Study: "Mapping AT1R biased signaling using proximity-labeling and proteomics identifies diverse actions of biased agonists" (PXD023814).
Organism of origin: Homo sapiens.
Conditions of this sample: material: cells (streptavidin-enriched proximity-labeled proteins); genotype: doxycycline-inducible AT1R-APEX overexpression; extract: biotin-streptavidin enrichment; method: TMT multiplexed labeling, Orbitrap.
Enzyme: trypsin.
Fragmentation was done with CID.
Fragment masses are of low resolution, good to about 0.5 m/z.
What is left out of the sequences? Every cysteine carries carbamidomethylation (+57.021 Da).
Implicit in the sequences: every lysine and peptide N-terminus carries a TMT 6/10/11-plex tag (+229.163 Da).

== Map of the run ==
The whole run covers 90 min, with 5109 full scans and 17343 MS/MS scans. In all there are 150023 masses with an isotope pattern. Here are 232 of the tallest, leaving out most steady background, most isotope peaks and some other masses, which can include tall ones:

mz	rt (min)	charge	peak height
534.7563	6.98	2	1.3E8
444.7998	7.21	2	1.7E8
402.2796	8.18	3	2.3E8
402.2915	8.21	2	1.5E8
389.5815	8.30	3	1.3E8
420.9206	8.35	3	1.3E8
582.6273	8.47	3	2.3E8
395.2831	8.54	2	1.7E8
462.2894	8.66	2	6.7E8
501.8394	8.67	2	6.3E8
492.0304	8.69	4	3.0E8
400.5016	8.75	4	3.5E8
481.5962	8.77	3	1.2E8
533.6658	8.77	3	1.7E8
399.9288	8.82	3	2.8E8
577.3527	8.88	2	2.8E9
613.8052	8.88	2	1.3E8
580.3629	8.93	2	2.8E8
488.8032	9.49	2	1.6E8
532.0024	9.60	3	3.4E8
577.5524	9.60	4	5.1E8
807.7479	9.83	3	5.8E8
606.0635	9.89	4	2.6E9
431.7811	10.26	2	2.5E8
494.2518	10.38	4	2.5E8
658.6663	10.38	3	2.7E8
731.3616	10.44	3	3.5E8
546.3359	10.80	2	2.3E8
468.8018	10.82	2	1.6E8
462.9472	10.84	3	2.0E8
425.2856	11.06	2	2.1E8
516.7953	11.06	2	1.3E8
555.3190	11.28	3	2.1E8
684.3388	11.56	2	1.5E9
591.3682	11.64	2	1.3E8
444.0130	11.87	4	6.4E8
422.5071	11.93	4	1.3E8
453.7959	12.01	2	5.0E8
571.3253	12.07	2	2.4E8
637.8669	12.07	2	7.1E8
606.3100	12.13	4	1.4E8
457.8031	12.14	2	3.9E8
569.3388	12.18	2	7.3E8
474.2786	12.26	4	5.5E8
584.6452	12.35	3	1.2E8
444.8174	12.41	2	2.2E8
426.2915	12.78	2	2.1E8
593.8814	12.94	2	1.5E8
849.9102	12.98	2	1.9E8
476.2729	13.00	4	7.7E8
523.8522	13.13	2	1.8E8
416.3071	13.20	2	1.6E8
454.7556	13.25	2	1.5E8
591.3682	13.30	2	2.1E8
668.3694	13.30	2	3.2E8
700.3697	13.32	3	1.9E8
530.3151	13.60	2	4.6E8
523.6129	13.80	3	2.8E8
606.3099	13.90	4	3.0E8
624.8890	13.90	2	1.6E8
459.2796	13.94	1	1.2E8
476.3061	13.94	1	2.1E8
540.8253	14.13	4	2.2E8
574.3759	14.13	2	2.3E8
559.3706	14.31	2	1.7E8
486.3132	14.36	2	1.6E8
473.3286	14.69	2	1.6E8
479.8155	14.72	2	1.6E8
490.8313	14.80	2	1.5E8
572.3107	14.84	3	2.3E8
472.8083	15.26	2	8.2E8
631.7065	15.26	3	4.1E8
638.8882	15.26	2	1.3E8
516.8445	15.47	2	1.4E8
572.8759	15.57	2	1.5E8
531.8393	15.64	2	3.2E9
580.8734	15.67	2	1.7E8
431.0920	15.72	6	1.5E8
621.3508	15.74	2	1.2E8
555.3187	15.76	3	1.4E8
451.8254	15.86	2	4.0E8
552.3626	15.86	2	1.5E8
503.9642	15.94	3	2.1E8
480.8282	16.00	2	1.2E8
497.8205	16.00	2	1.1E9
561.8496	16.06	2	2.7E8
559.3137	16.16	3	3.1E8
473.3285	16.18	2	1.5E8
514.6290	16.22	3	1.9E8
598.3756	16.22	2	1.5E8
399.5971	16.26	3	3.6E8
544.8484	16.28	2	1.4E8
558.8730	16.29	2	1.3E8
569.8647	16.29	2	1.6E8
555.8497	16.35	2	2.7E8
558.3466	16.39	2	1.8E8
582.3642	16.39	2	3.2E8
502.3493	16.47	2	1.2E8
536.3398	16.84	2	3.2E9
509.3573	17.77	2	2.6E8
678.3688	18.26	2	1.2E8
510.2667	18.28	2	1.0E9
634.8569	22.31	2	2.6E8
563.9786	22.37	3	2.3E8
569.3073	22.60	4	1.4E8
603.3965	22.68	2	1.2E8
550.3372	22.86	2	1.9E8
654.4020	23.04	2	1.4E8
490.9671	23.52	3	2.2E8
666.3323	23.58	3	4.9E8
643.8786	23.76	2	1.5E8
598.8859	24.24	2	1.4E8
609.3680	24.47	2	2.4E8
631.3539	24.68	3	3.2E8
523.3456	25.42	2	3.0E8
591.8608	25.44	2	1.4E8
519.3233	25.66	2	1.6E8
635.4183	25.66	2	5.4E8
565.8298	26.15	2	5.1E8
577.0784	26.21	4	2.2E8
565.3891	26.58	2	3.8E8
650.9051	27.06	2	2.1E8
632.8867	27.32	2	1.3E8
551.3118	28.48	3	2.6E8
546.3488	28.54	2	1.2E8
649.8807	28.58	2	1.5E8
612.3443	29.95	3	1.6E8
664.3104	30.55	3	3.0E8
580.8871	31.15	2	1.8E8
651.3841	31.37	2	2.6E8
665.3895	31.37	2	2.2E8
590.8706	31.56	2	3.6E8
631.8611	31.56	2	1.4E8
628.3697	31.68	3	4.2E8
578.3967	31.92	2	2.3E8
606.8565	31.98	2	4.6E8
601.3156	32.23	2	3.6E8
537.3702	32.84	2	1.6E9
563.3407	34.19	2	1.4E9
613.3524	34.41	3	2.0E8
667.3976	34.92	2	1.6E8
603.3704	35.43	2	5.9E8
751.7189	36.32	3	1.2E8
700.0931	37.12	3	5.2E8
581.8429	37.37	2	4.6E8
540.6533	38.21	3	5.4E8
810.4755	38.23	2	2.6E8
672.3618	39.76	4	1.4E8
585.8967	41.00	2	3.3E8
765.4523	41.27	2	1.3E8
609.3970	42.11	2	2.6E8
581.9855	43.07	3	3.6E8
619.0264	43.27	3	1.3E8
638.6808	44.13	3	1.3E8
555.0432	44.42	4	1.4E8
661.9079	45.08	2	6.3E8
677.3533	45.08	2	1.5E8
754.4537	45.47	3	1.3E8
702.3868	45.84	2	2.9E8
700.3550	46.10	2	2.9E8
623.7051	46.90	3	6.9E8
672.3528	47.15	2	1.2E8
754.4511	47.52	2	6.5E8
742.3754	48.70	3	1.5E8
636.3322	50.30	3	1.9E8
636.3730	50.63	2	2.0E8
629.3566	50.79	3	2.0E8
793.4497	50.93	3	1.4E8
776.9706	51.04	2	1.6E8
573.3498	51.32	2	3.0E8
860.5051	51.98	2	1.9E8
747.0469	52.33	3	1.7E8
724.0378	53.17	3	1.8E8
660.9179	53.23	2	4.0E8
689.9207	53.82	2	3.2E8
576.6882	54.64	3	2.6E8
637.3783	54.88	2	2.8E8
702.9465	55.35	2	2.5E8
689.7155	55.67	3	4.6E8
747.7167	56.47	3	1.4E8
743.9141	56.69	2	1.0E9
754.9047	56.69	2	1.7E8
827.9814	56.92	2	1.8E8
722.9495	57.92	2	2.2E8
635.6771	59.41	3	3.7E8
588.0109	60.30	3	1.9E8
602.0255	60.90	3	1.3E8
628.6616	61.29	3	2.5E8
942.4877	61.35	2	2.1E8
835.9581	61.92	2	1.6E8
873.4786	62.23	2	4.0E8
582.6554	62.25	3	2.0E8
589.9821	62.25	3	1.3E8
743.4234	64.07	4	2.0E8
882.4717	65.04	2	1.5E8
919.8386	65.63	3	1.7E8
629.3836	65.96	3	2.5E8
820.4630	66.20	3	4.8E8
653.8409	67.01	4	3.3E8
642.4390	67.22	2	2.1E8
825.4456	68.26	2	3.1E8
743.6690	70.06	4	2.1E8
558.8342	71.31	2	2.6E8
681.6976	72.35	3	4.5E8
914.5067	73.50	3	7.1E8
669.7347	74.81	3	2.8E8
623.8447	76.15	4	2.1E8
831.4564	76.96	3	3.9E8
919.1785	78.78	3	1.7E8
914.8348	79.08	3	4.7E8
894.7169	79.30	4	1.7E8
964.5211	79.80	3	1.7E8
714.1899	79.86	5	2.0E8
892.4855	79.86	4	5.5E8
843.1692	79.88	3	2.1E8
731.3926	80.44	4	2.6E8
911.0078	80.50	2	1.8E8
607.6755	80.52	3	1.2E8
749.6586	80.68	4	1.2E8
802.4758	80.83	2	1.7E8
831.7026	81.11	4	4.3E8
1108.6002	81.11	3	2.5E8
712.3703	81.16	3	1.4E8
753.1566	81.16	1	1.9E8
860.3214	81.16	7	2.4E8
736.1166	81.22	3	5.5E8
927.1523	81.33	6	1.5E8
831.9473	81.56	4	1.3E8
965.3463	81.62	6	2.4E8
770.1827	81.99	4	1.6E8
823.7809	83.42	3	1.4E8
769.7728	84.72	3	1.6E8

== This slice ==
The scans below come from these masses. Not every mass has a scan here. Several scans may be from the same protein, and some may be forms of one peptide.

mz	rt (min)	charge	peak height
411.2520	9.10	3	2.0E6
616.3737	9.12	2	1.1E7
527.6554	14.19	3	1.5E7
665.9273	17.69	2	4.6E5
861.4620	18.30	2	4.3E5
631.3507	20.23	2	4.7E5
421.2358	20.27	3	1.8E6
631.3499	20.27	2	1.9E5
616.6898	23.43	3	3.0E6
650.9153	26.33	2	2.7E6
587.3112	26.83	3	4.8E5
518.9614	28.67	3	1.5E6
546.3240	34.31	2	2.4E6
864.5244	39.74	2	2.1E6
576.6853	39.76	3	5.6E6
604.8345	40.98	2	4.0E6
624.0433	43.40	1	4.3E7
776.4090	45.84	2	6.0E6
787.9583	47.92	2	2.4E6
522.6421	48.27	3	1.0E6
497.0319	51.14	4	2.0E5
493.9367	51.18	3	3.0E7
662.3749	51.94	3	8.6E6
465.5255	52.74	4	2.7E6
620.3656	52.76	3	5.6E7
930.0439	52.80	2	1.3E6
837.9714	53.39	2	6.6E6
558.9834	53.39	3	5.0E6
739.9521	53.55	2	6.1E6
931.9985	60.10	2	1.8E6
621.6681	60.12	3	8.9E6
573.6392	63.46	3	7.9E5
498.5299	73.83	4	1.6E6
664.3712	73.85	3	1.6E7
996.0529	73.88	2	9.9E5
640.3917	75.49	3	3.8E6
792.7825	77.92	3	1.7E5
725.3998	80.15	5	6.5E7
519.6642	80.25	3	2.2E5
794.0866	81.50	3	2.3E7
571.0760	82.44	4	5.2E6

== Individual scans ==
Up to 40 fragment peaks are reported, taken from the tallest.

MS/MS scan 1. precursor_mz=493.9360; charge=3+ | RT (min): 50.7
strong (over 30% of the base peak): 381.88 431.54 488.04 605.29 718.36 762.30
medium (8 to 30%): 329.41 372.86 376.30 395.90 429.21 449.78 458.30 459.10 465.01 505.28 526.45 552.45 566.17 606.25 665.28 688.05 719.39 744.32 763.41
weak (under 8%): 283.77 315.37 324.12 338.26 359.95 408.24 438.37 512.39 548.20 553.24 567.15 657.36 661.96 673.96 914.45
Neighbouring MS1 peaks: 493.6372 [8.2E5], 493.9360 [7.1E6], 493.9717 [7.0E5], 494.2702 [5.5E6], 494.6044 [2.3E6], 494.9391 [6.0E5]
Peak labels: 381.88 -> y6++ | 605.29 -> b3 | 718.36 -> b4 | 762.30 -> y6 | 488.04 -> prec-H2O+++ | 459.10 -> b9+++ | 763.41 -> y6 M+1 | 606.25 -> b3 M+1 | 372.86 -> y6-H2O++ | 566.17 -> y4 | 719.39 -> b4 M+1 | 458.30 -> b2 | 526.45 -> b7++ | 688.05 -> b9++ | 429.21 -> y3 | 665.28 -> y5 | 744.32 -> y6-H2O | 408.24 -> b5++ | 283.77 -> y4++ | 438.37 -> y7++ | 324.12 -> y5-H2O++ | 914.45 -> b6 | 567.15 -> y4 M+1 | 548.20 -> y4-H2O
Peptide: VEFLPVHWHS
Certainty: 99%

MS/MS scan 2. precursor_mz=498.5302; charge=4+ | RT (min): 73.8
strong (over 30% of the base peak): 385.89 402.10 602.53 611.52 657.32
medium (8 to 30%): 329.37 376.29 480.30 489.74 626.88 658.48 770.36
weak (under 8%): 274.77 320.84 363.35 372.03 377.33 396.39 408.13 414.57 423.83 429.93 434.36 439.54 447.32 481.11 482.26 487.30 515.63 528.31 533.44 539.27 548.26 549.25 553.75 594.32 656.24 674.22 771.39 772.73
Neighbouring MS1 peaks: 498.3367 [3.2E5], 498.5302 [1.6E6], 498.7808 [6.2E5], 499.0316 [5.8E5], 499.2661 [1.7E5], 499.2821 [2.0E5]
Peak labels: 602.53 -> y8-H2O++ | 611.52 -> y8++ | 385.89 -> b5++ | 657.32 -> b4 | 770.36 -> b5 | 376.29 -> y1 | 329.37 -> b4++ | 548.26 -> y3 | 447.32 -> y2 | 771.39 -> b5 M+1 | 377.33 -> y1 M+1 | 549.25 -> y3 M+1
Peptide: LANELPDWFQTAK
Certainty: 99%

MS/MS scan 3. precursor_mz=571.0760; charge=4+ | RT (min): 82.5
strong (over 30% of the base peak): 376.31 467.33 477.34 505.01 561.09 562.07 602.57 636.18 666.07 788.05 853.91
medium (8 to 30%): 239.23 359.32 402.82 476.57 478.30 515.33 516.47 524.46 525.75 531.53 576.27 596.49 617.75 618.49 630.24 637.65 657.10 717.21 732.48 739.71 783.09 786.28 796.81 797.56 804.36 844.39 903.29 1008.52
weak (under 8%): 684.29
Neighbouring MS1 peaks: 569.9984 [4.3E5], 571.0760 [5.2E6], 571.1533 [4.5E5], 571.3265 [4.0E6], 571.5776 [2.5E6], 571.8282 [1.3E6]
Peak labels: 477.34 -> y2 | 853.91 -> b13++ | 376.31 -> y1 | 666.07 -> y10++ | 505.01 -> b7++ | 788.05 -> b12-H2O++ | 561.09 -> b8++ | 617.75 -> b9++ | 657.10 -> y10-H2O++ | 903.29 -> b14++ | 524.46 -> y7++ | 478.30 -> y2 M+1 | 717.21 -> b4 | 739.71 -> y11++ | 796.81 -> b12++ | 1008.52 -> b7 | 637.65 -> y9++ | 783.09 -> y12++ | 732.48 -> b11++ | 804.36 -> b5 | 359.32 -> y1-NH3 or b4++ | 239.23 -> y2++ | 576.27 -> y3
Peptide: SDVWSFGILQTELVTK
Certainty: 99%

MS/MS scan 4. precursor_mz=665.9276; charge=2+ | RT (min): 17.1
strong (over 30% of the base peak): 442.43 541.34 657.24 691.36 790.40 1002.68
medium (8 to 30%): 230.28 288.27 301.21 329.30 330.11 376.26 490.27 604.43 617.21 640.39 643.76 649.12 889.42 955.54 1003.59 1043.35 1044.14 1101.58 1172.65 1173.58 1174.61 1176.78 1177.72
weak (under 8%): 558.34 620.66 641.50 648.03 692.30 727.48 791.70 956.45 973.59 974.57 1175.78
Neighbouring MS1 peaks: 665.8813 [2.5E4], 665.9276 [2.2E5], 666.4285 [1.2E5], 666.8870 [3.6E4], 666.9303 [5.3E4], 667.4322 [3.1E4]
Peak labels: 657.24 -> prec-H2O++ | 541.34 -> b3 | 790.40 -> y5 | 1002.68 -> y7 | 442.43 -> b2 | 691.36 -> y4 | 889.42 -> y6 | 329.30 -> b1 | 640.39 -> b4 | 376.26 -> y1 | 301.21 -> a1 | 1003.59 -> y7 M+1 | 604.43 -> y3 | 955.54 -> b7 | 490.27 -> y2 | 641.50 -> b4 M+1 | 692.30 -> y4 M+1 | 727.48 -> b5
Peptide: VLVVSNNK
Certainty: 99%

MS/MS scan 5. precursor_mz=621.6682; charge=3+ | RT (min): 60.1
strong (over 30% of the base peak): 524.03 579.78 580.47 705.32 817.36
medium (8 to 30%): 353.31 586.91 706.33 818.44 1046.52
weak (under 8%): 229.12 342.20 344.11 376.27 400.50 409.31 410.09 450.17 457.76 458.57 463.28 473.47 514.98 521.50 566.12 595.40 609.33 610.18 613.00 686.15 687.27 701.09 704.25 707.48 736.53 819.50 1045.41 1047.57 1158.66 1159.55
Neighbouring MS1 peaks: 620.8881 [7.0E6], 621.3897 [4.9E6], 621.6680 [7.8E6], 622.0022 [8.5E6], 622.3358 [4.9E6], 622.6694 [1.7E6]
Peak labels: 524.03 -> y10++ | 705.32 -> y7 | 817.36 -> b5 | 580.47 -> y11++ | 579.78 -> b8++ | 706.33 -> y7 M+1 | 353.31 -> y7++ | 1046.52 -> y10 | 1047.57 -> y10 M+1 | 704.25 -> b4 | 1158.66 -> b8 | 1045.41 -> b7 | 450.17 -> y4
Peptide: LMETIPMIPSASTSR
Certainty: 90%

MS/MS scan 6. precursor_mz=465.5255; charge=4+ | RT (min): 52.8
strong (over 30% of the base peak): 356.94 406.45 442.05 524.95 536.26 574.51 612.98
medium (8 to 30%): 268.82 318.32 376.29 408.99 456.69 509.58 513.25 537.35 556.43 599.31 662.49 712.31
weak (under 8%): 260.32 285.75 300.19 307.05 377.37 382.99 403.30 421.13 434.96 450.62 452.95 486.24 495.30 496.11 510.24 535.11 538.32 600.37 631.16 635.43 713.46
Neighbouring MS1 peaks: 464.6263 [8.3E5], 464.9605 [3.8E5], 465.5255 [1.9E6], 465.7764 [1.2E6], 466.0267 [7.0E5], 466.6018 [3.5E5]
Peak labels: 612.98 -> b10++ | 536.26 -> y2 | 574.51 -> y8++ | 356.94 -> b5++ | 406.45 -> b6++ | 524.95 -> y7++ | 268.82 -> y2++ | 599.31 -> b4 | 537.35 -> y2 M+1 | 376.29 -> y1 | 662.49 -> b11++ | 318.32 -> y3++ | 556.43 -> b9++ | 712.31 -> b5 | 600.37 -> b4 M+1 | 377.37 -> y1 M+1 | 486.24 -> b3 | 434.96 -> b7++ | 713.46 -> b5 M+1 | 635.43 -> y3
Peptide: AANILVGENLVCK
Certainty: 99%

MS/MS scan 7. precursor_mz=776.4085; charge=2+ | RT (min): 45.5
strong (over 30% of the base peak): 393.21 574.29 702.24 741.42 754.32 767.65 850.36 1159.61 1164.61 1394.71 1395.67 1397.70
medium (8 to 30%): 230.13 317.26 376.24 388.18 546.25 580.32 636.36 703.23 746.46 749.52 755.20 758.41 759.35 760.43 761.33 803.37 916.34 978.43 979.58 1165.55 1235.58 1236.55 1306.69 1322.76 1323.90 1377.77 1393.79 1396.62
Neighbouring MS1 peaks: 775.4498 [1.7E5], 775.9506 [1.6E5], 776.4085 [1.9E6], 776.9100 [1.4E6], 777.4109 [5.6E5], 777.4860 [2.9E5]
Peak labels: 767.65 -> prec-H2O++ | 1159.61 -> b8 | 574.29 -> b3 | 1164.61 -> y9 | 393.21 -> y3 | 702.24 -> b4 | 850.36 -> y7 | 916.34 -> b6 | 978.43 -> y8 | 388.18 -> b2 | 317.26 -> b1 | 1235.58 -> y10 | 803.37 -> b5 | 749.52 -> y6 | 376.24 -> y3-NH3 | 636.36 -> y5 | 1377.77 -> b10 | 703.23 -> b4 M+1 | 1236.55 -> y10 M+1 | 1165.55 -> y9 M+1 | 546.25 -> a3 | 979.58 -> y8 M+1 | 1306.69 -> b9
Peptide: SAWQTLNEFAR
Certainty: 99%

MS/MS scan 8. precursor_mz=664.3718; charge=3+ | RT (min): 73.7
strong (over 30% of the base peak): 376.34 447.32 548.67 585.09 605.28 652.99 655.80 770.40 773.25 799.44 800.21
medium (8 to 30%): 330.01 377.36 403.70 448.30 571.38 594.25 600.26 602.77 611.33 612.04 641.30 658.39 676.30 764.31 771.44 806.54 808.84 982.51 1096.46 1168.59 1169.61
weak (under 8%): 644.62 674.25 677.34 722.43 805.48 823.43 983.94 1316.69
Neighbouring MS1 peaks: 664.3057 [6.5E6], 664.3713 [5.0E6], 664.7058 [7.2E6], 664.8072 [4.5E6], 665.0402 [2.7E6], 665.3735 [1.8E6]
The same neutral mass as scan 2, at another charge and at about the same time. The peaks in common include scan 2's b5, y1, y2 and y8++.
Peak labels: 773.25 -> b11++ | 585.09 -> b8++ | 770.40 -> b5 | 447.32 -> y2 | 376.34 -> y1 | 799.44 -> b12-H2O++ | 602.77 -> y8-NH3++ or y8-H2O++ | 771.44 -> b5 M+1 | 611.33 -> y8++ | 676.30 -> y4 | 448.30 -> y2 M+1 | 1168.59 -> b8 | 982.51 -> b7 | 377.36 -> y1 M+1 | 1169.61 -> b8 M+1 | 808.84 -> b12++ | 677.34 -> y4 M+1 | 1316.69 -> y9-H2O | 823.43 -> y5 | 722.43 -> b10++ | 805.48 -> y5-H2O
Peptide: LANELPDWFQTAK
Certainty: 99%

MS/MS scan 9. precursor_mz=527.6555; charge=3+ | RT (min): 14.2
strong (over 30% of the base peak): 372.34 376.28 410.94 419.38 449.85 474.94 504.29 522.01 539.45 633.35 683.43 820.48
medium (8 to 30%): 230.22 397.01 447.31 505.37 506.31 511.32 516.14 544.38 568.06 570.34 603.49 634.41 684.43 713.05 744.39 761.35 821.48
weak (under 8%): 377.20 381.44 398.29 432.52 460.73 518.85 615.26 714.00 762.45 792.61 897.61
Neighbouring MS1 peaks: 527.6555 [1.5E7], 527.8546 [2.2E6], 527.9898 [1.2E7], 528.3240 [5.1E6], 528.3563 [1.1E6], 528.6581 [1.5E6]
Peak labels: 522.01 -> prec-H2O+++ | 474.94 -> b6++ | 504.29 -> y3 | 683.43 -> b4 | 633.35 -> y4 | 410.94 -> b5++ | 539.45 -> b7++ | 449.85 -> y6++ | 376.28 -> y1 | 820.48 -> b5 | 761.35 -> y5 | 570.34 -> b3 | 568.06 -> b8++ | 506.31 -> y7++ | 684.43 -> b4 M+1 | 634.41 -> y4 M+1 | 447.31 -> y2 | 603.49 -> b9++ | 821.48 -> b5 M+1 | 744.39 -> y5-NH3 | 505.37 -> y3 M+1 | 381.44 -> y5++ | 615.26 -> y4-H2O | 762.45 -> y5 M+1 | 377.20 -> y1 M+1
Peptide: NLLLHQEGAK
Certainty: 99%

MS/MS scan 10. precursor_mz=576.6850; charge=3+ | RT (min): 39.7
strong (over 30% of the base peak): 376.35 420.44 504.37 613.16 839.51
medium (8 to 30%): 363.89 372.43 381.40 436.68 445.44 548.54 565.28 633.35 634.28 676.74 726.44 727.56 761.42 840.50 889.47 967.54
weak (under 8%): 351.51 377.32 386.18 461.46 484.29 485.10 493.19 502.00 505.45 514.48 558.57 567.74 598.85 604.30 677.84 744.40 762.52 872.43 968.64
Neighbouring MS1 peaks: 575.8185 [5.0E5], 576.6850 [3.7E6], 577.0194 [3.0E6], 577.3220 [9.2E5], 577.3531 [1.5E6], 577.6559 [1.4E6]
Peak labels: 613.16 -> b9++ | 420.44 -> b6++ | 504.37 -> y2 | 376.35 -> y1 | 839.51 -> b6 | 726.44 -> b5 | 548.54 -> b8++ | 633.35 -> y3 | 363.89 -> b5++ | 445.44 -> y5++ | 436.68 -> y5-NH3++ or y5-H2O++ | 761.42 -> y4 | 967.54 -> b7 | 889.47 -> y5 | 840.50 -> b6 M+1 | 634.28 -> y3 M+1 | 676.74 -> b10++ | 381.40 -> y4++ | 727.56 -> b5 M+1 | 484.29 -> b7++ | 968.64 -> b7 M+1 | 762.52 -> y4 M+1 | 505.45 -> y2 M+1 | 502.00 -> y6++ | 377.32 -> y1 M+1 | 386.18 -> a2 | 872.43 -> y5-NH3 | 744.40 -> y4-NH3 | 558.57 -> y7++
Peptide: IAAQLLQQEQK
Certainty: 99%

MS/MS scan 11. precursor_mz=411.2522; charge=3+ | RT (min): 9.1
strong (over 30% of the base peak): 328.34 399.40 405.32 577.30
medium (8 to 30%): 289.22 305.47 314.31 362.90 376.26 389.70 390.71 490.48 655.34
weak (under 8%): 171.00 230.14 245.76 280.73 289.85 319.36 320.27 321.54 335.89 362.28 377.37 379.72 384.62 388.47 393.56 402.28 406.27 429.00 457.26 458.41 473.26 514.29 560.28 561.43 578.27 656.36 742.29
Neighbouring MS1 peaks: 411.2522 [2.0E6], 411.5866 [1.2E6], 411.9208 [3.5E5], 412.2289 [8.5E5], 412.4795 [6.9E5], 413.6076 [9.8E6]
Peak labels: 405.32 -> prec-H2O+++ | 328.34 -> b4++ | 577.30 -> y3 | 362.90 -> b5-H2O++ | 490.48 -> y2 | 289.22 -> y3++ | 376.26 -> y1 | 655.34 -> b4 | 457.26 -> b2 | 578.27 -> y3 M+1 | 319.36 -> b4-H2O++ | 245.76 -> y2++ | 560.28 -> y3-NH3 | 377.37 -> y1 M+1 | 473.26 -> y2-NH3 | 656.36 -> b4 M+1 | 458.41 -> b2 M+1
Peptide: LNPTSNK
Certainty: 90%

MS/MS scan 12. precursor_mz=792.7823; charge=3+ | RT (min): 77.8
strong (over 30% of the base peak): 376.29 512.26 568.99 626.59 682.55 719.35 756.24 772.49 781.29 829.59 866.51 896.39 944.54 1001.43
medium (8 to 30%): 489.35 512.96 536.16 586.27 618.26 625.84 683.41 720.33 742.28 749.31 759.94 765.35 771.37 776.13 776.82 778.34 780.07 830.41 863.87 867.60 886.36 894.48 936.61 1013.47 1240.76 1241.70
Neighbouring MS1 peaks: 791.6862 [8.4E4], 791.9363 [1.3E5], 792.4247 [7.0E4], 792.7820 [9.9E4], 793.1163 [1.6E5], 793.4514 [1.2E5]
Peak labels: 682.55 -> b10++ | 756.24 -> b11++ | 944.54 -> b14++ | 772.49 -> b5 | 866.51 -> y5 | 512.26 -> b7++ | 719.35 -> y4 | 376.29 -> y1 | 1001.43 -> b15++ | 896.39 -> y13++ | 829.59 -> b12++ | 568.99 -> b8++ or y12+++ | 489.35 -> y2 | 625.84 -> b9++ | 618.26 -> y3 | 1013.47 -> y6 | 886.36 -> b6 | 720.33 -> y4 M+1 | 586.27 -> b3 | 1240.76 -> y8 | 867.60 -> y5 M+1
Peptide: QIDSVNHINLFFTELK
Certainty: 99%

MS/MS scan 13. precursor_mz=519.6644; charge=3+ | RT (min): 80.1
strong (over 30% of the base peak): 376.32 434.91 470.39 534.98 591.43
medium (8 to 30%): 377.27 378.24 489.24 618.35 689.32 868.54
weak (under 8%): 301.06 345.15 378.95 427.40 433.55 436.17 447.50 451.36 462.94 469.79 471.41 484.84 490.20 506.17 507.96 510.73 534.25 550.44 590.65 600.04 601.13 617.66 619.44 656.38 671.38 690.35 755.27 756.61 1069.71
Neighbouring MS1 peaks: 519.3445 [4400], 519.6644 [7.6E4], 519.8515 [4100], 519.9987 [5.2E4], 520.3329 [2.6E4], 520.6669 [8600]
Peak labels: 591.43 -> b9++ | 376.32 -> y1 | 534.98 -> b8++ | 470.39 -> b7++ | 434.91 -> b6++ | 489.24 -> y2 | 618.35 -> y3 | 378.24 -> b5++ | 689.32 -> y4 | 377.27 -> y1 M+1 | 868.54 -> b6 | 619.44 -> y3 M+1 | 755.27 -> b5 | 490.20 -> y2 M+1 | 656.38 -> b4 | 451.36 -> y6++ | 345.15 -> y4++ | 671.38 -> y4-H2O
Peptide: NIAQVLAELK
Certainty: 99%

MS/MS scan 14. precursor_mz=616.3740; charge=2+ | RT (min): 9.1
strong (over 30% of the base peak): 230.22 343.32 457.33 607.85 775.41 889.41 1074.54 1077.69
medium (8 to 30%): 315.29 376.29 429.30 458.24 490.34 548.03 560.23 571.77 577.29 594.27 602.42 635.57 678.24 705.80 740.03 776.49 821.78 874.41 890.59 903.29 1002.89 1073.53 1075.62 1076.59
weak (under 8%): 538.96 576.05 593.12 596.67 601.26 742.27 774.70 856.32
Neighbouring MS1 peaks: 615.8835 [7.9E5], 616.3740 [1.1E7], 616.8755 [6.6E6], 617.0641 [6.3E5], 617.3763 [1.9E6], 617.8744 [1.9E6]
Same neutral mass as scan 11, in a different charge state and at about the same time. Recurring here: scan 11's b2, y1, y2 and y3.
Peak labels: 775.41 -> y5 | 457.33 -> b2 | 889.41 -> y6 | 343.32 -> b1 | 776.49 -> y5 M+1 | 560.23 -> y3-NH3 | 315.29 -> a1 | 890.59 -> y6 M+1 | 458.24 -> b2 M+1 | 577.29 -> y3 | 429.30 -> a2 | 376.29 -> y1 | 490.34 -> y2 | 678.24 -> y4 | 856.32 -> b6 | 742.27 -> b5
Peptide: LNPTSNK
Certainty: 99%

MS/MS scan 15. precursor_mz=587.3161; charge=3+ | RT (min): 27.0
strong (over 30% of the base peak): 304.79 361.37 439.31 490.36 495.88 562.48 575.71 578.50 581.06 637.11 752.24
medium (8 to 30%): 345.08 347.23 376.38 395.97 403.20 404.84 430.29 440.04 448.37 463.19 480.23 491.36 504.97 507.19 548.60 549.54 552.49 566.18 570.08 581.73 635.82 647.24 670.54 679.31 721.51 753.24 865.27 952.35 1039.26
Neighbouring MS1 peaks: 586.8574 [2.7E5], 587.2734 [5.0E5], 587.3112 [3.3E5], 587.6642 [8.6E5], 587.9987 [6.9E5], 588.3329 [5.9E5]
Peak labels: 562.48 -> b8++ | 752.24 -> y7 | 495.88 -> b7-H2O++ | 304.79 -> b3++ | 490.36 -> y5 | 361.37 -> b4++ | 637.11 -> y6 | 404.84 -> b5++ | 448.37 -> b6++ | 635.82 -> b9++ | 480.23 -> b2 | 403.20 -> y4 | 670.54 -> b10-H2O++ | 679.31 -> b10++ | 504.97 -> b7++ | 952.35 -> y9 | 753.24 -> y7 M+1 | 491.36 -> y5 M+1 | 1039.26 -> y10 | 865.27 -> y8 | 721.51 -> b4
Peptide: LHQLSSIDFSGGNR
Certainty: 99%

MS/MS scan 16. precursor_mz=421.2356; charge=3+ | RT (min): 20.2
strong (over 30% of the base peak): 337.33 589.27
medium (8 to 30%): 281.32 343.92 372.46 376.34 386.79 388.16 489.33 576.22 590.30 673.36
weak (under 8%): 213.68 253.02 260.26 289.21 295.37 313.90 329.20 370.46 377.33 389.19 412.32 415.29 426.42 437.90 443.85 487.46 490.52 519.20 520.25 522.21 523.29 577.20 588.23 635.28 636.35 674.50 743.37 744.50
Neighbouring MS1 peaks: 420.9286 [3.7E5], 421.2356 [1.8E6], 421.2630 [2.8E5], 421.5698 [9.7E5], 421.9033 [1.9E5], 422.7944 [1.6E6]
Peak labels: 337.33 -> y6++ | 589.27 -> b3 | 372.46 -> b5++ | 576.22 -> y5 | 590.30 -> b3 M+1 | 388.16 -> y3 | 343.92 -> b4++ | 673.36 -> y6 | 743.37 -> b5 | 519.20 -> y4 | 329.20 -> b1 | 577.20 -> y5 M+1 | 260.26 -> y4++ | 674.50 -> y6 M+1 | 389.19 -> y3 M+1 | 744.50 -> b5 M+1 | 520.25 -> y4 M+1
Peptide: VPYPGMVNR
Certainty: 99%

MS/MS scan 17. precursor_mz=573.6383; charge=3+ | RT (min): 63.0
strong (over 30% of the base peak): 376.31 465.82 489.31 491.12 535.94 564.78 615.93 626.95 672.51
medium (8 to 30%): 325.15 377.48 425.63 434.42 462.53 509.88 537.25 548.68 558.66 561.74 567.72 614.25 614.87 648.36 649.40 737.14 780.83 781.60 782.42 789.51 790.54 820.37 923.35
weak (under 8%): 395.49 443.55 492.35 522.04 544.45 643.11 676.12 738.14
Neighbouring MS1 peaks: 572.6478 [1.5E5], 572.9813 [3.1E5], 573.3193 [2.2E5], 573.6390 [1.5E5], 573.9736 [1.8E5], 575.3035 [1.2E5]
Peak labels: 376.31 -> y1 | 672.51 -> b9++ | 535.94 -> b7++ | 615.93 -> b8++ | 489.31 -> y2 | 649.40 -> y3 | 377.48 -> y1 M+1 | 462.53 -> b6++ | 325.15 -> y3++ or b4++ | 567.72 -> prec-H2O+++ | 923.35 -> b6 | 648.36 -> b4
Peptide: SLAFCDFCLK
Certainty: 99%

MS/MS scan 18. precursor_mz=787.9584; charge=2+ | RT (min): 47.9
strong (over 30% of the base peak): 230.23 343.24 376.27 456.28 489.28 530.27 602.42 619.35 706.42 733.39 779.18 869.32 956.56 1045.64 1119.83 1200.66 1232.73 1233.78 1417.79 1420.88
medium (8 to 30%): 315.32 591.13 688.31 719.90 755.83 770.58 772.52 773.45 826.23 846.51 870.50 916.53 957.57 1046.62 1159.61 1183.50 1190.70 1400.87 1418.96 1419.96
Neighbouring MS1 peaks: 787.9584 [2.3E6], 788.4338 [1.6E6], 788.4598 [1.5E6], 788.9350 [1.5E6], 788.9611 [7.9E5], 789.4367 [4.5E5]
Peak labels: 1119.83 -> y9 | 956.56 -> y8 | 779.18 -> prec-H2O++ | 706.42 -> b4 | 1232.73 -> y10 | 343.24 -> b1 | 869.32 -> y7 | 619.35 -> b3 | 1045.64 -> b7 | 530.27 -> y4 | 456.28 -> b2 | 1233.78 -> y10 M+1 | 957.57 -> y8 M+1 | 1400.87 -> b10 | 315.32 -> a1 | 688.31 -> b4-H2O | 870.50 -> y7 M+1 | 916.53 -> b6 | 1159.61 -> b8 | 1046.62 -> b7 M+1 | 772.52 -> y6
Peptide: LLYSPIENIQR
Certainty: 99%

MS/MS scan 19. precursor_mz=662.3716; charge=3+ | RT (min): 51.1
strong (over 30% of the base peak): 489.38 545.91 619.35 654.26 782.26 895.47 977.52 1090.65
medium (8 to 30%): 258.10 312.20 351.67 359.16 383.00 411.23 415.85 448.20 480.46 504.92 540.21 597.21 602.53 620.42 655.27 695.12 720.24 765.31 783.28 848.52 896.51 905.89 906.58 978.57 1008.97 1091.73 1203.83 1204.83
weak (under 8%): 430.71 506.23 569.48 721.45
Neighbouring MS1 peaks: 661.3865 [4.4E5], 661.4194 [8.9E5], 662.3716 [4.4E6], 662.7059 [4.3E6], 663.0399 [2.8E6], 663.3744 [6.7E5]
Peak labels: 489.38 -> b6++ | 654.26 -> y6 | 782.26 -> y7 | 977.52 -> b6 | 545.91 -> b7++ | 895.47 -> y8 | 1090.65 -> b7 | 619.35 -> b3 | 720.24 -> b4 | 695.12 -> b10++ | 783.28 -> y7 M+1 | 597.21 -> y5 | 655.27 -> y6 M+1 | 765.31 -> y7-NH3 | 978.57 -> b6 M+1 | 602.53 -> b8++ | 905.89 -> b14++ | 848.52 -> b5 | 1203.83 -> b8 | 896.51 -> y8 M+1 | 1091.73 -> b7 M+1 | 504.92 -> y9++ | 620.42 -> b3 M+1 | 411.23 -> y3 | 312.20 -> y2 | 448.20 -> y8++ | 540.21 -> y4 | 1204.83 -> b8 M+1 | 569.48 -> y10++ | 506.23 -> b2
Peptide: YLLTQELLQGGEVHR
Certainty: 99%

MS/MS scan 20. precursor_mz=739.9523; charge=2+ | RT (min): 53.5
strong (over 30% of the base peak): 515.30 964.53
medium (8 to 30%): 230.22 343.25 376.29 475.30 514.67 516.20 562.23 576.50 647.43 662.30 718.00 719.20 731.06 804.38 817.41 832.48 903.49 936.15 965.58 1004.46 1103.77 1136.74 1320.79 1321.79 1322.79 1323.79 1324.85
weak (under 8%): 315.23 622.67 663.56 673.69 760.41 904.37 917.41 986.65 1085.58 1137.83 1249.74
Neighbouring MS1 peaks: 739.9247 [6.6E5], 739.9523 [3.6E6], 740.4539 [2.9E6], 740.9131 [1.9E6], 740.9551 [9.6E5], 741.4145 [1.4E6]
Peak labels: 515.30 -> b3 | 964.53 -> y7 | 376.29 -> y1 | 1136.74 -> y9 | 731.06 -> prec-H2O++ | 965.58 -> y7 M+1 | 647.43 -> y4 | 576.50 -> y3 | 817.41 -> y6 | 516.20 -> b3 M+1 | 903.49 -> b7 | 662.30 -> b4 | 1103.77 -> b9 | 343.25 -> b1 | 832.48 -> b6 | 475.30 -> y2 | 1004.46 -> b8 | 1137.83 -> y9 M+1 | 1085.58 -> b9-H2O | 986.65 -> b8-H2O | 315.23 -> a1 | 904.37 -> b7 M+1 | 760.41 -> y5
Peptide: IGDFGLATVK
Certainty: 99%

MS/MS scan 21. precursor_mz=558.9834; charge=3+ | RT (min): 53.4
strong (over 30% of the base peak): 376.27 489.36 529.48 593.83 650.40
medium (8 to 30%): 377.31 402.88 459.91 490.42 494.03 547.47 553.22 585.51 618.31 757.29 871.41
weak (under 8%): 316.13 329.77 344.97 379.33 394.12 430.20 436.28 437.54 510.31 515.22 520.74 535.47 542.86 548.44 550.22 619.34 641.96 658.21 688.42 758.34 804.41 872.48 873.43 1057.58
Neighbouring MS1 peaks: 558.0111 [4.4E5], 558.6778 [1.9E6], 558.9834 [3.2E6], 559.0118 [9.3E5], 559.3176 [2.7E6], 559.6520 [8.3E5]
Peak labels: 593.83 -> b7++ | 376.27 -> y1 | 489.36 -> y2 | 650.40 -> b8++ | 529.48 -> b6++ | 553.22 -> prec-H2O+++ | 618.31 -> y3 | 871.41 -> b5 | 757.29 -> b4 | 490.42 -> y2 M+1 | 402.88 -> y4++ | 459.91 -> y5++ | 377.31 -> y1 M+1 | 758.34 -> b4 M+1 | 379.33 -> b4++ | 872.48 -> b5 M+1 | 658.21 -> b3 | 804.41 -> y4 | 436.28 -> b5++ | 619.34 -> y3 M+1 | 1057.58 -> b6
Peptide: QWNVNWEIK
Certainty: 99%

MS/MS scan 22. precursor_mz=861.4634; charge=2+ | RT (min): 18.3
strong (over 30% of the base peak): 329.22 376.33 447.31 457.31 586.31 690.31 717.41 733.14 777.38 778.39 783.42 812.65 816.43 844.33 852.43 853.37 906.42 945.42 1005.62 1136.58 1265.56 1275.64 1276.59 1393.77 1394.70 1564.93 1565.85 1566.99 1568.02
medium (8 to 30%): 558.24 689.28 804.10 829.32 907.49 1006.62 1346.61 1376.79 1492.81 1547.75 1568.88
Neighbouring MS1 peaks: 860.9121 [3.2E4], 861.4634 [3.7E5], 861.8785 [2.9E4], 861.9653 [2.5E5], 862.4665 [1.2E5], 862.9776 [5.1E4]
Peak labels: 852.43 -> prec-H2O++ | 717.41 -> b4 | 777.38 -> y5 | 945.42 -> b6 | 586.31 -> b3 | 1136.58 -> y8 | 906.42 -> y6 | 816.43 -> b5 | 1393.77 -> y10 | 1005.62 -> y7 | 376.33 -> y1 | 447.31 -> y2 | 1265.56 -> y9 | 1275.64 -> b9 | 1276.59 -> b9 M+1 | 1394.70 -> y10 M+1 | 690.31 -> y4 | 457.31 -> b2 | 329.22 -> b1 | 778.39 -> y5 M+1 | 558.24 -> a3 or y3-H2O | 1376.79 -> y10-NH3 | 689.28 -> a4 | 1346.61 -> b10 | 1006.62 -> y7 M+1 | 907.49 -> y6 M+1
Peptide: VQEMVESNEAK
Certainty: 99%

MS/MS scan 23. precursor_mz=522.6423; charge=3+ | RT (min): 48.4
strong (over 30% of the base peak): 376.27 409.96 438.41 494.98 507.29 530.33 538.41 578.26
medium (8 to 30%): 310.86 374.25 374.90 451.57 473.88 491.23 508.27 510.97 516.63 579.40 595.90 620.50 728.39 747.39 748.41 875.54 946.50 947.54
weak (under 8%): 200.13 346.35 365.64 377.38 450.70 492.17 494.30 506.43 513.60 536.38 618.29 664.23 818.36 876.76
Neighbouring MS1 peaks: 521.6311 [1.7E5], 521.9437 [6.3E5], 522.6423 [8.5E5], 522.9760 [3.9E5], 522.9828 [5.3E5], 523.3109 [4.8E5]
Peak labels: 507.29 -> y2 | 409.96 -> b5++ | 376.27 -> y1 | 530.33 -> b7++ | 473.88 -> b6++ | 516.63 -> prec-H2O+++ | 620.50 -> y3 | 946.50 -> b6 | 747.39 -> b4 | 508.27 -> y2 M+1 | 374.90 -> y4++ | 374.25 -> b4++ | 310.86 -> y3++ | 947.54 -> b6 M+1 | 818.36 -> b5 | 618.29 -> b3 | 377.38 -> y1 M+1
Peptide: FLQEAQIMK
Certainty: 99%

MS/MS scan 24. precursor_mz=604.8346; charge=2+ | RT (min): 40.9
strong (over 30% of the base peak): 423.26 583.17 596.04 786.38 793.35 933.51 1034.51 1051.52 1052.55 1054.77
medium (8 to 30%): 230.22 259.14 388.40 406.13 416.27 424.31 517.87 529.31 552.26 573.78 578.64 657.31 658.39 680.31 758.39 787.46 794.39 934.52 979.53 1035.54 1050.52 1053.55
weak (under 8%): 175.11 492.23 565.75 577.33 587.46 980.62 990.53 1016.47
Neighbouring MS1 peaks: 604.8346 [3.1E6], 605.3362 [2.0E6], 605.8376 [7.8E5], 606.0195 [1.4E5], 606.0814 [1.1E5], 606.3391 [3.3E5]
Peak labels: 786.38 -> b4 | 423.26 -> y3 | 793.35 -> y6 | 596.04 -> prec-H2O++ | 933.51 -> b5 | 1034.51 -> b6 | 416.27 -> b1 | 657.31 -> b3 | 529.31 -> b2 | 787.46 -> b4 M+1 | 680.31 -> y5 | 388.40 -> y6-H2O++ or a1 | 934.52 -> b5 M+1 | 794.39 -> y6 M+1 | 424.31 -> y3 M+1 | 758.39 -> a4 | 1035.54 -> b6 M+1 | 259.14 -> y2-NH3 | 552.26 -> y4 | 406.13 -> y3-NH3 | 658.39 -> b3 M+1 | 175.11 -> y1 | 1016.47 -> b6-H2O
Peptide: WLQEFTR
Certainty: 99%

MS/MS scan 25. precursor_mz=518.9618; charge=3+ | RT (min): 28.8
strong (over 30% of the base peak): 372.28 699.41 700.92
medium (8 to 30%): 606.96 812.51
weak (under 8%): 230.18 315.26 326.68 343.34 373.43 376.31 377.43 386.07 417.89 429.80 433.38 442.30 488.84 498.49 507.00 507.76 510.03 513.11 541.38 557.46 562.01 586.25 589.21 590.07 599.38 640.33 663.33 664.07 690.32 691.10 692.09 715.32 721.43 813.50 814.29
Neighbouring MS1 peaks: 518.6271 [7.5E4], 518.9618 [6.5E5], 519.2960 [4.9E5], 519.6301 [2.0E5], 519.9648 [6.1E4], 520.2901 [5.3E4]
Peak labels: 606.96 -> y10++ | 557.46 -> y9++ | 417.89 -> b6++ | 343.34 -> b1 | 442.30 -> b2 | 721.43 -> y5 | 541.38 -> b3 | 376.31 -> y1 | 433.38 -> y2 | 640.33 -> b4
Peptide: LVVVGDGACGK and a sodium ion in place of a proton (+21.982 Da), position not fixed by the fragments
Certainty: 40%

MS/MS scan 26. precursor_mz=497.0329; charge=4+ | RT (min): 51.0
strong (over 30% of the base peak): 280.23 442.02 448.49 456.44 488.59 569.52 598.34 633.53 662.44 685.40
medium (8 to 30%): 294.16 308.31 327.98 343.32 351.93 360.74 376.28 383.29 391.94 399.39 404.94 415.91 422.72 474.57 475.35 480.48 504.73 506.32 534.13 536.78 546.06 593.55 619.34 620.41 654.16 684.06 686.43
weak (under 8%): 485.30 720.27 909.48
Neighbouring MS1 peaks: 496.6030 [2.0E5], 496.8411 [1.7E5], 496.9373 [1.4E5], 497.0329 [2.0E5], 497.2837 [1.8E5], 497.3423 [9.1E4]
The same neutral mass as scan 19, in a different charge state and at about the same time. The peaks in common include that scan's b2, b3, b4, b7++, y6, y8++, y9++ and y10++.
Peak labels: 569.52 -> y10++ | 633.53 -> y11++ | 456.44 -> y12+++ | 448.49 -> y8++ | 619.34 -> b3 | 684.06 -> y12++ | 536.78 -> b7-H2O++ | 422.72 -> y11+++ | 654.16 -> y6 | 506.32 -> b2 | 391.94 -> y7++ | 546.06 -> b7++ | 593.55 -> b8-H2O++ | 620.41 -> b3 M+1 | 504.73 -> y9++ | 294.16 -> y2-H2O | 720.27 -> b4
Peptide: YLLTQELLQGGEVHR
Certainty: 90%

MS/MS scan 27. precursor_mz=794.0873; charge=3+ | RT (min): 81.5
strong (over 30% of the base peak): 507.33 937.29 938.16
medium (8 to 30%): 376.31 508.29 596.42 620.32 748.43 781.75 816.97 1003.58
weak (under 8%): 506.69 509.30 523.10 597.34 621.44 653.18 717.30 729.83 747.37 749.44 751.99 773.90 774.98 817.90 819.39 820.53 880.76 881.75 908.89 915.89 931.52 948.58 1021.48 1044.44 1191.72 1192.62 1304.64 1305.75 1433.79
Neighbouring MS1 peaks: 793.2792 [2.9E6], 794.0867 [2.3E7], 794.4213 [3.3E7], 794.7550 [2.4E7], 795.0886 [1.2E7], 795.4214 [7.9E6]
Against scan 23, this peptide measures about 814.34 Da heavier. The peaks in common include that scan's y1, y2 and y3. Moved by the same mass, divided by the ion's charge: that scan's b4++ to 781.75 (b12++ here), b5++ to 816.97 (b13++ here), b7++ to 937.29 (b15++ here).
Peak labels: 507.33 -> y2 | 937.29 -> b15++ | 781.75 -> b12++ | 816.97 -> b13++ | 376.31 -> y1 | 508.29 -> y2 M+1 | 620.32 -> y3 | 596.42 -> b9++ | 748.43 -> y4 | 747.37 -> b5 | 819.39 -> y5 | 621.44 -> y3 M+1 | 820.53 -> y5 M+1 | 1304.64 -> b10 | 749.44 -> y4 M+1 | 931.52 -> y6-NH3 | 1044.44 -> b8
Peptide: PGTMMPEAFLQEAQIMK
Certainty: 99%

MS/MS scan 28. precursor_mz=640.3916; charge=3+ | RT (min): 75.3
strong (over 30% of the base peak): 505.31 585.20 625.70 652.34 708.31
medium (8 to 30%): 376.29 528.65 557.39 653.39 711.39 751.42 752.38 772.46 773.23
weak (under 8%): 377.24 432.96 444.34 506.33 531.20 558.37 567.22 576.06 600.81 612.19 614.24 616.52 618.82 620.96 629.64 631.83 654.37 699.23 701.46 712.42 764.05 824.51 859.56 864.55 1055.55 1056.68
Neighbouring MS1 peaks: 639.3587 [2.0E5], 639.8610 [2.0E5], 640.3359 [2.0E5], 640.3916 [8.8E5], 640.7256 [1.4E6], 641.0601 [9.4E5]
Peak labels: 585.20 -> b10++ | 652.34 -> y3 | 708.31 -> b12++ | 505.31 -> y2 | 625.70 -> b11-H2O++ | 376.29 -> y1 | 528.65 -> b9++ | 751.42 -> y4 | 557.39 -> b3 | 772.46 -> b13++ | 506.33 -> y2 M+1 | 444.34 -> b2 | 558.37 -> b3 M+1 | 377.24 -> y1 M+1 | 701.46 -> b5 | 859.56 -> b7 | 1055.55 -> b9 | 432.96 -> y5++ | 864.55 -> y5
Peptide: TILGSTGPVLVFEK
Certainty: 99%

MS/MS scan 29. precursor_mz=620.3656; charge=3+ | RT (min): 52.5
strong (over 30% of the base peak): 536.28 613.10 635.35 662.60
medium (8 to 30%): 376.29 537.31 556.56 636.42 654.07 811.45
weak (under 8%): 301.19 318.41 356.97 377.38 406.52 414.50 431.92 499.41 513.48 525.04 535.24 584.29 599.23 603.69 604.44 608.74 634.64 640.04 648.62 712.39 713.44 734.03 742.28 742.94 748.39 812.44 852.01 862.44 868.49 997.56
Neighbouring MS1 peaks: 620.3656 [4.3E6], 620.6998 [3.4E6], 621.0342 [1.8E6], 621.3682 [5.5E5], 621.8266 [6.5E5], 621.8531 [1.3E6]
The same neutral mass as scan 6, in a different charge state and at about the same time. Shared peaks include scan 6's b4, b5, b9++, b10++, b11++, y1, y2 and y3.
Peak labels: 613.10 -> b10++ | 662.60 -> b11++ | 536.28 -> y2 | 635.35 -> y3 | 376.29 -> y1 | 811.45 -> b6 | 556.56 -> b9++ | 537.31 -> y2 M+1 | 636.42 -> y3 M+1 | 712.39 -> b5 | 599.23 -> b4 | 499.41 -> b8++ | 812.44 -> b6 M+1 | 301.19 -> b1 | 748.39 -> y4 | 377.38 -> y1 M+1 | 997.56 -> b8 | 713.44 -> b5 M+1 | 862.44 -> y5 | 868.49 -> b7
Peptide: AANILVGENLVCK
Certainty: 99%

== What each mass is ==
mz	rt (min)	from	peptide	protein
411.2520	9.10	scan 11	LNPTSNK	TJP2
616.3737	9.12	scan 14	LNPTSNK	TJP2
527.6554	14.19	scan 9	NLLLHQEGAK	CTNNB1
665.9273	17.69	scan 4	VLVVSNNK	LRCH2
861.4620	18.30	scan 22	VQEMVESNEAK	GAPVD1
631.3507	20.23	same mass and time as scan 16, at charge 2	VPYPGMVNR	YES1 (or a close relative)
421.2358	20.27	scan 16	VPYPGMVNR	YES1 (or a close relative)
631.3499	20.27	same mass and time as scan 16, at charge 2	VPYPGMVNR	YES1 (or a close relative)
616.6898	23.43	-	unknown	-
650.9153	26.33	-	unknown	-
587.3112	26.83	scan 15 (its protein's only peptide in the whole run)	LHQLSSIDFSGGNR	LRP8 (rests on one peptide)
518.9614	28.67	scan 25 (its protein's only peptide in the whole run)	LVVVGDGACGK with a sodium ion in place of a proton (+21.982 Da); the site is not settled (only a guess)	RHOB, if the peptide is right (rests on one peptide)
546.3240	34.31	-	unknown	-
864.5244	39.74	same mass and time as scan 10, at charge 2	IAAQLLQQEQK	LRCH2
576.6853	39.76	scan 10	IAAQLLQQEQK	LRCH2
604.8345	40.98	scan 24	WLQEFTR	PIEZO1
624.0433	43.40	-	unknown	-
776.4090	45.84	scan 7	SAWQTLNEFAR	SEC23IP
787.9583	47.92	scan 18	LLYSPIENIQR	CTNNB1
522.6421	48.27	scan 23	FLQEAQIMK	YES1
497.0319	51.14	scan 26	YLLTQELLQGGEVHR	PIEZO1
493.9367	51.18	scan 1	VEFLPVHWHS	SEC23IP
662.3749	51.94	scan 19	YLLTQELLQGGEVHR	PIEZO1
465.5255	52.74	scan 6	AANILVGENLVCK	YES1 (or a close relative)
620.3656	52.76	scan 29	AANILVGENLVCK	YES1 (or a close relative)
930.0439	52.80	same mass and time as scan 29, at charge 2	AANILVGENLVCK	YES1 (or a close relative)
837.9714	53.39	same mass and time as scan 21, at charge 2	QWNVNWEIK	FERMT2
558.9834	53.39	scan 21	QWNVNWEIK	FERMT2
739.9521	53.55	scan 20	IGDFGLATVK	ARAF (or a close relative)
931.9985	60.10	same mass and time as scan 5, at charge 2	LMETIPMIPSASTSR	SHISA2
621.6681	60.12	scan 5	LMETIPMIPSASTSR	SHISA2
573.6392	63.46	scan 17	SLAFCDFCLK	ARAF
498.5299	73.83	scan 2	LANELPDWFQTAK	TJP2
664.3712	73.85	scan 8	LANELPDWFQTAK	TJP2
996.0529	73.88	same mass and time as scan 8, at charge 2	LANELPDWFQTAK	TJP2
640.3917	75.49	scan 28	TILGSTGPVLVFEK	SLC4A7 (or a close relative)
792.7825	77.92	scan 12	QIDSVNHINLFFTELK	ELP1
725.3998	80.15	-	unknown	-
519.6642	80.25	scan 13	NIAQVLAELK	AP2B1 (or a close relative)
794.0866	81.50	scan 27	PGTMMPEAFLQEAQIMK	YES1
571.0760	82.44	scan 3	SDVWSFGILQTELVTK	YES1

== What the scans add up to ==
- Scans 1 and 7: 2 peptides of SEC23-interacting protein (SEC23IP, Q9Y6Y8). These scans cover residues 495-504 and 880-890 of its 1000 residues.
- Scans 2, 8, 11 and 14: 2 peptides of Tight junction protein 2 (TJP2, Q9UDY2). These scans cover residues 747-759 and 828-834 of its 1190 residues.
- Scans 3, 6, 16, 23, 27 and 29: 5 peptides of Tyrosine-protein kinase Yes (YES1, P07947). These scans cover residues 309-325, 399-411, 453-468 and 471-479 of its 543 residues. 2 of the peptides could also come from a close relative.
- Scans 4 and 10: 2 peptides of Leucine-rich repeat and calponin homology domain-containing protein 2 (LRCH2, Q5VUJ6). These scans cover residues 183-190 and 476-486 of its 765 residues.
- Scans 9 and 18: 2 peptides of Catenin beta-1 (CTNNB1, P35222). These scans cover residues 261-270 and 602-612 of its 781 residues.
- Scans 17 and 20: 2 peptides of Serine/threonine-protein kinase A-Raf (ARAF, P10398). These scans cover residues 108-117 and 445-454 of its 606 residues. 1 of the peptides could also come from a close relative.
- Scans 19, 24 and 26: 2 peptides of Piezo-type mechanosensitive ion channel component 1 (PIEZO1, Q92508). These scans cover residues 1528-1534 and 1548-1562 of its 2521 residues.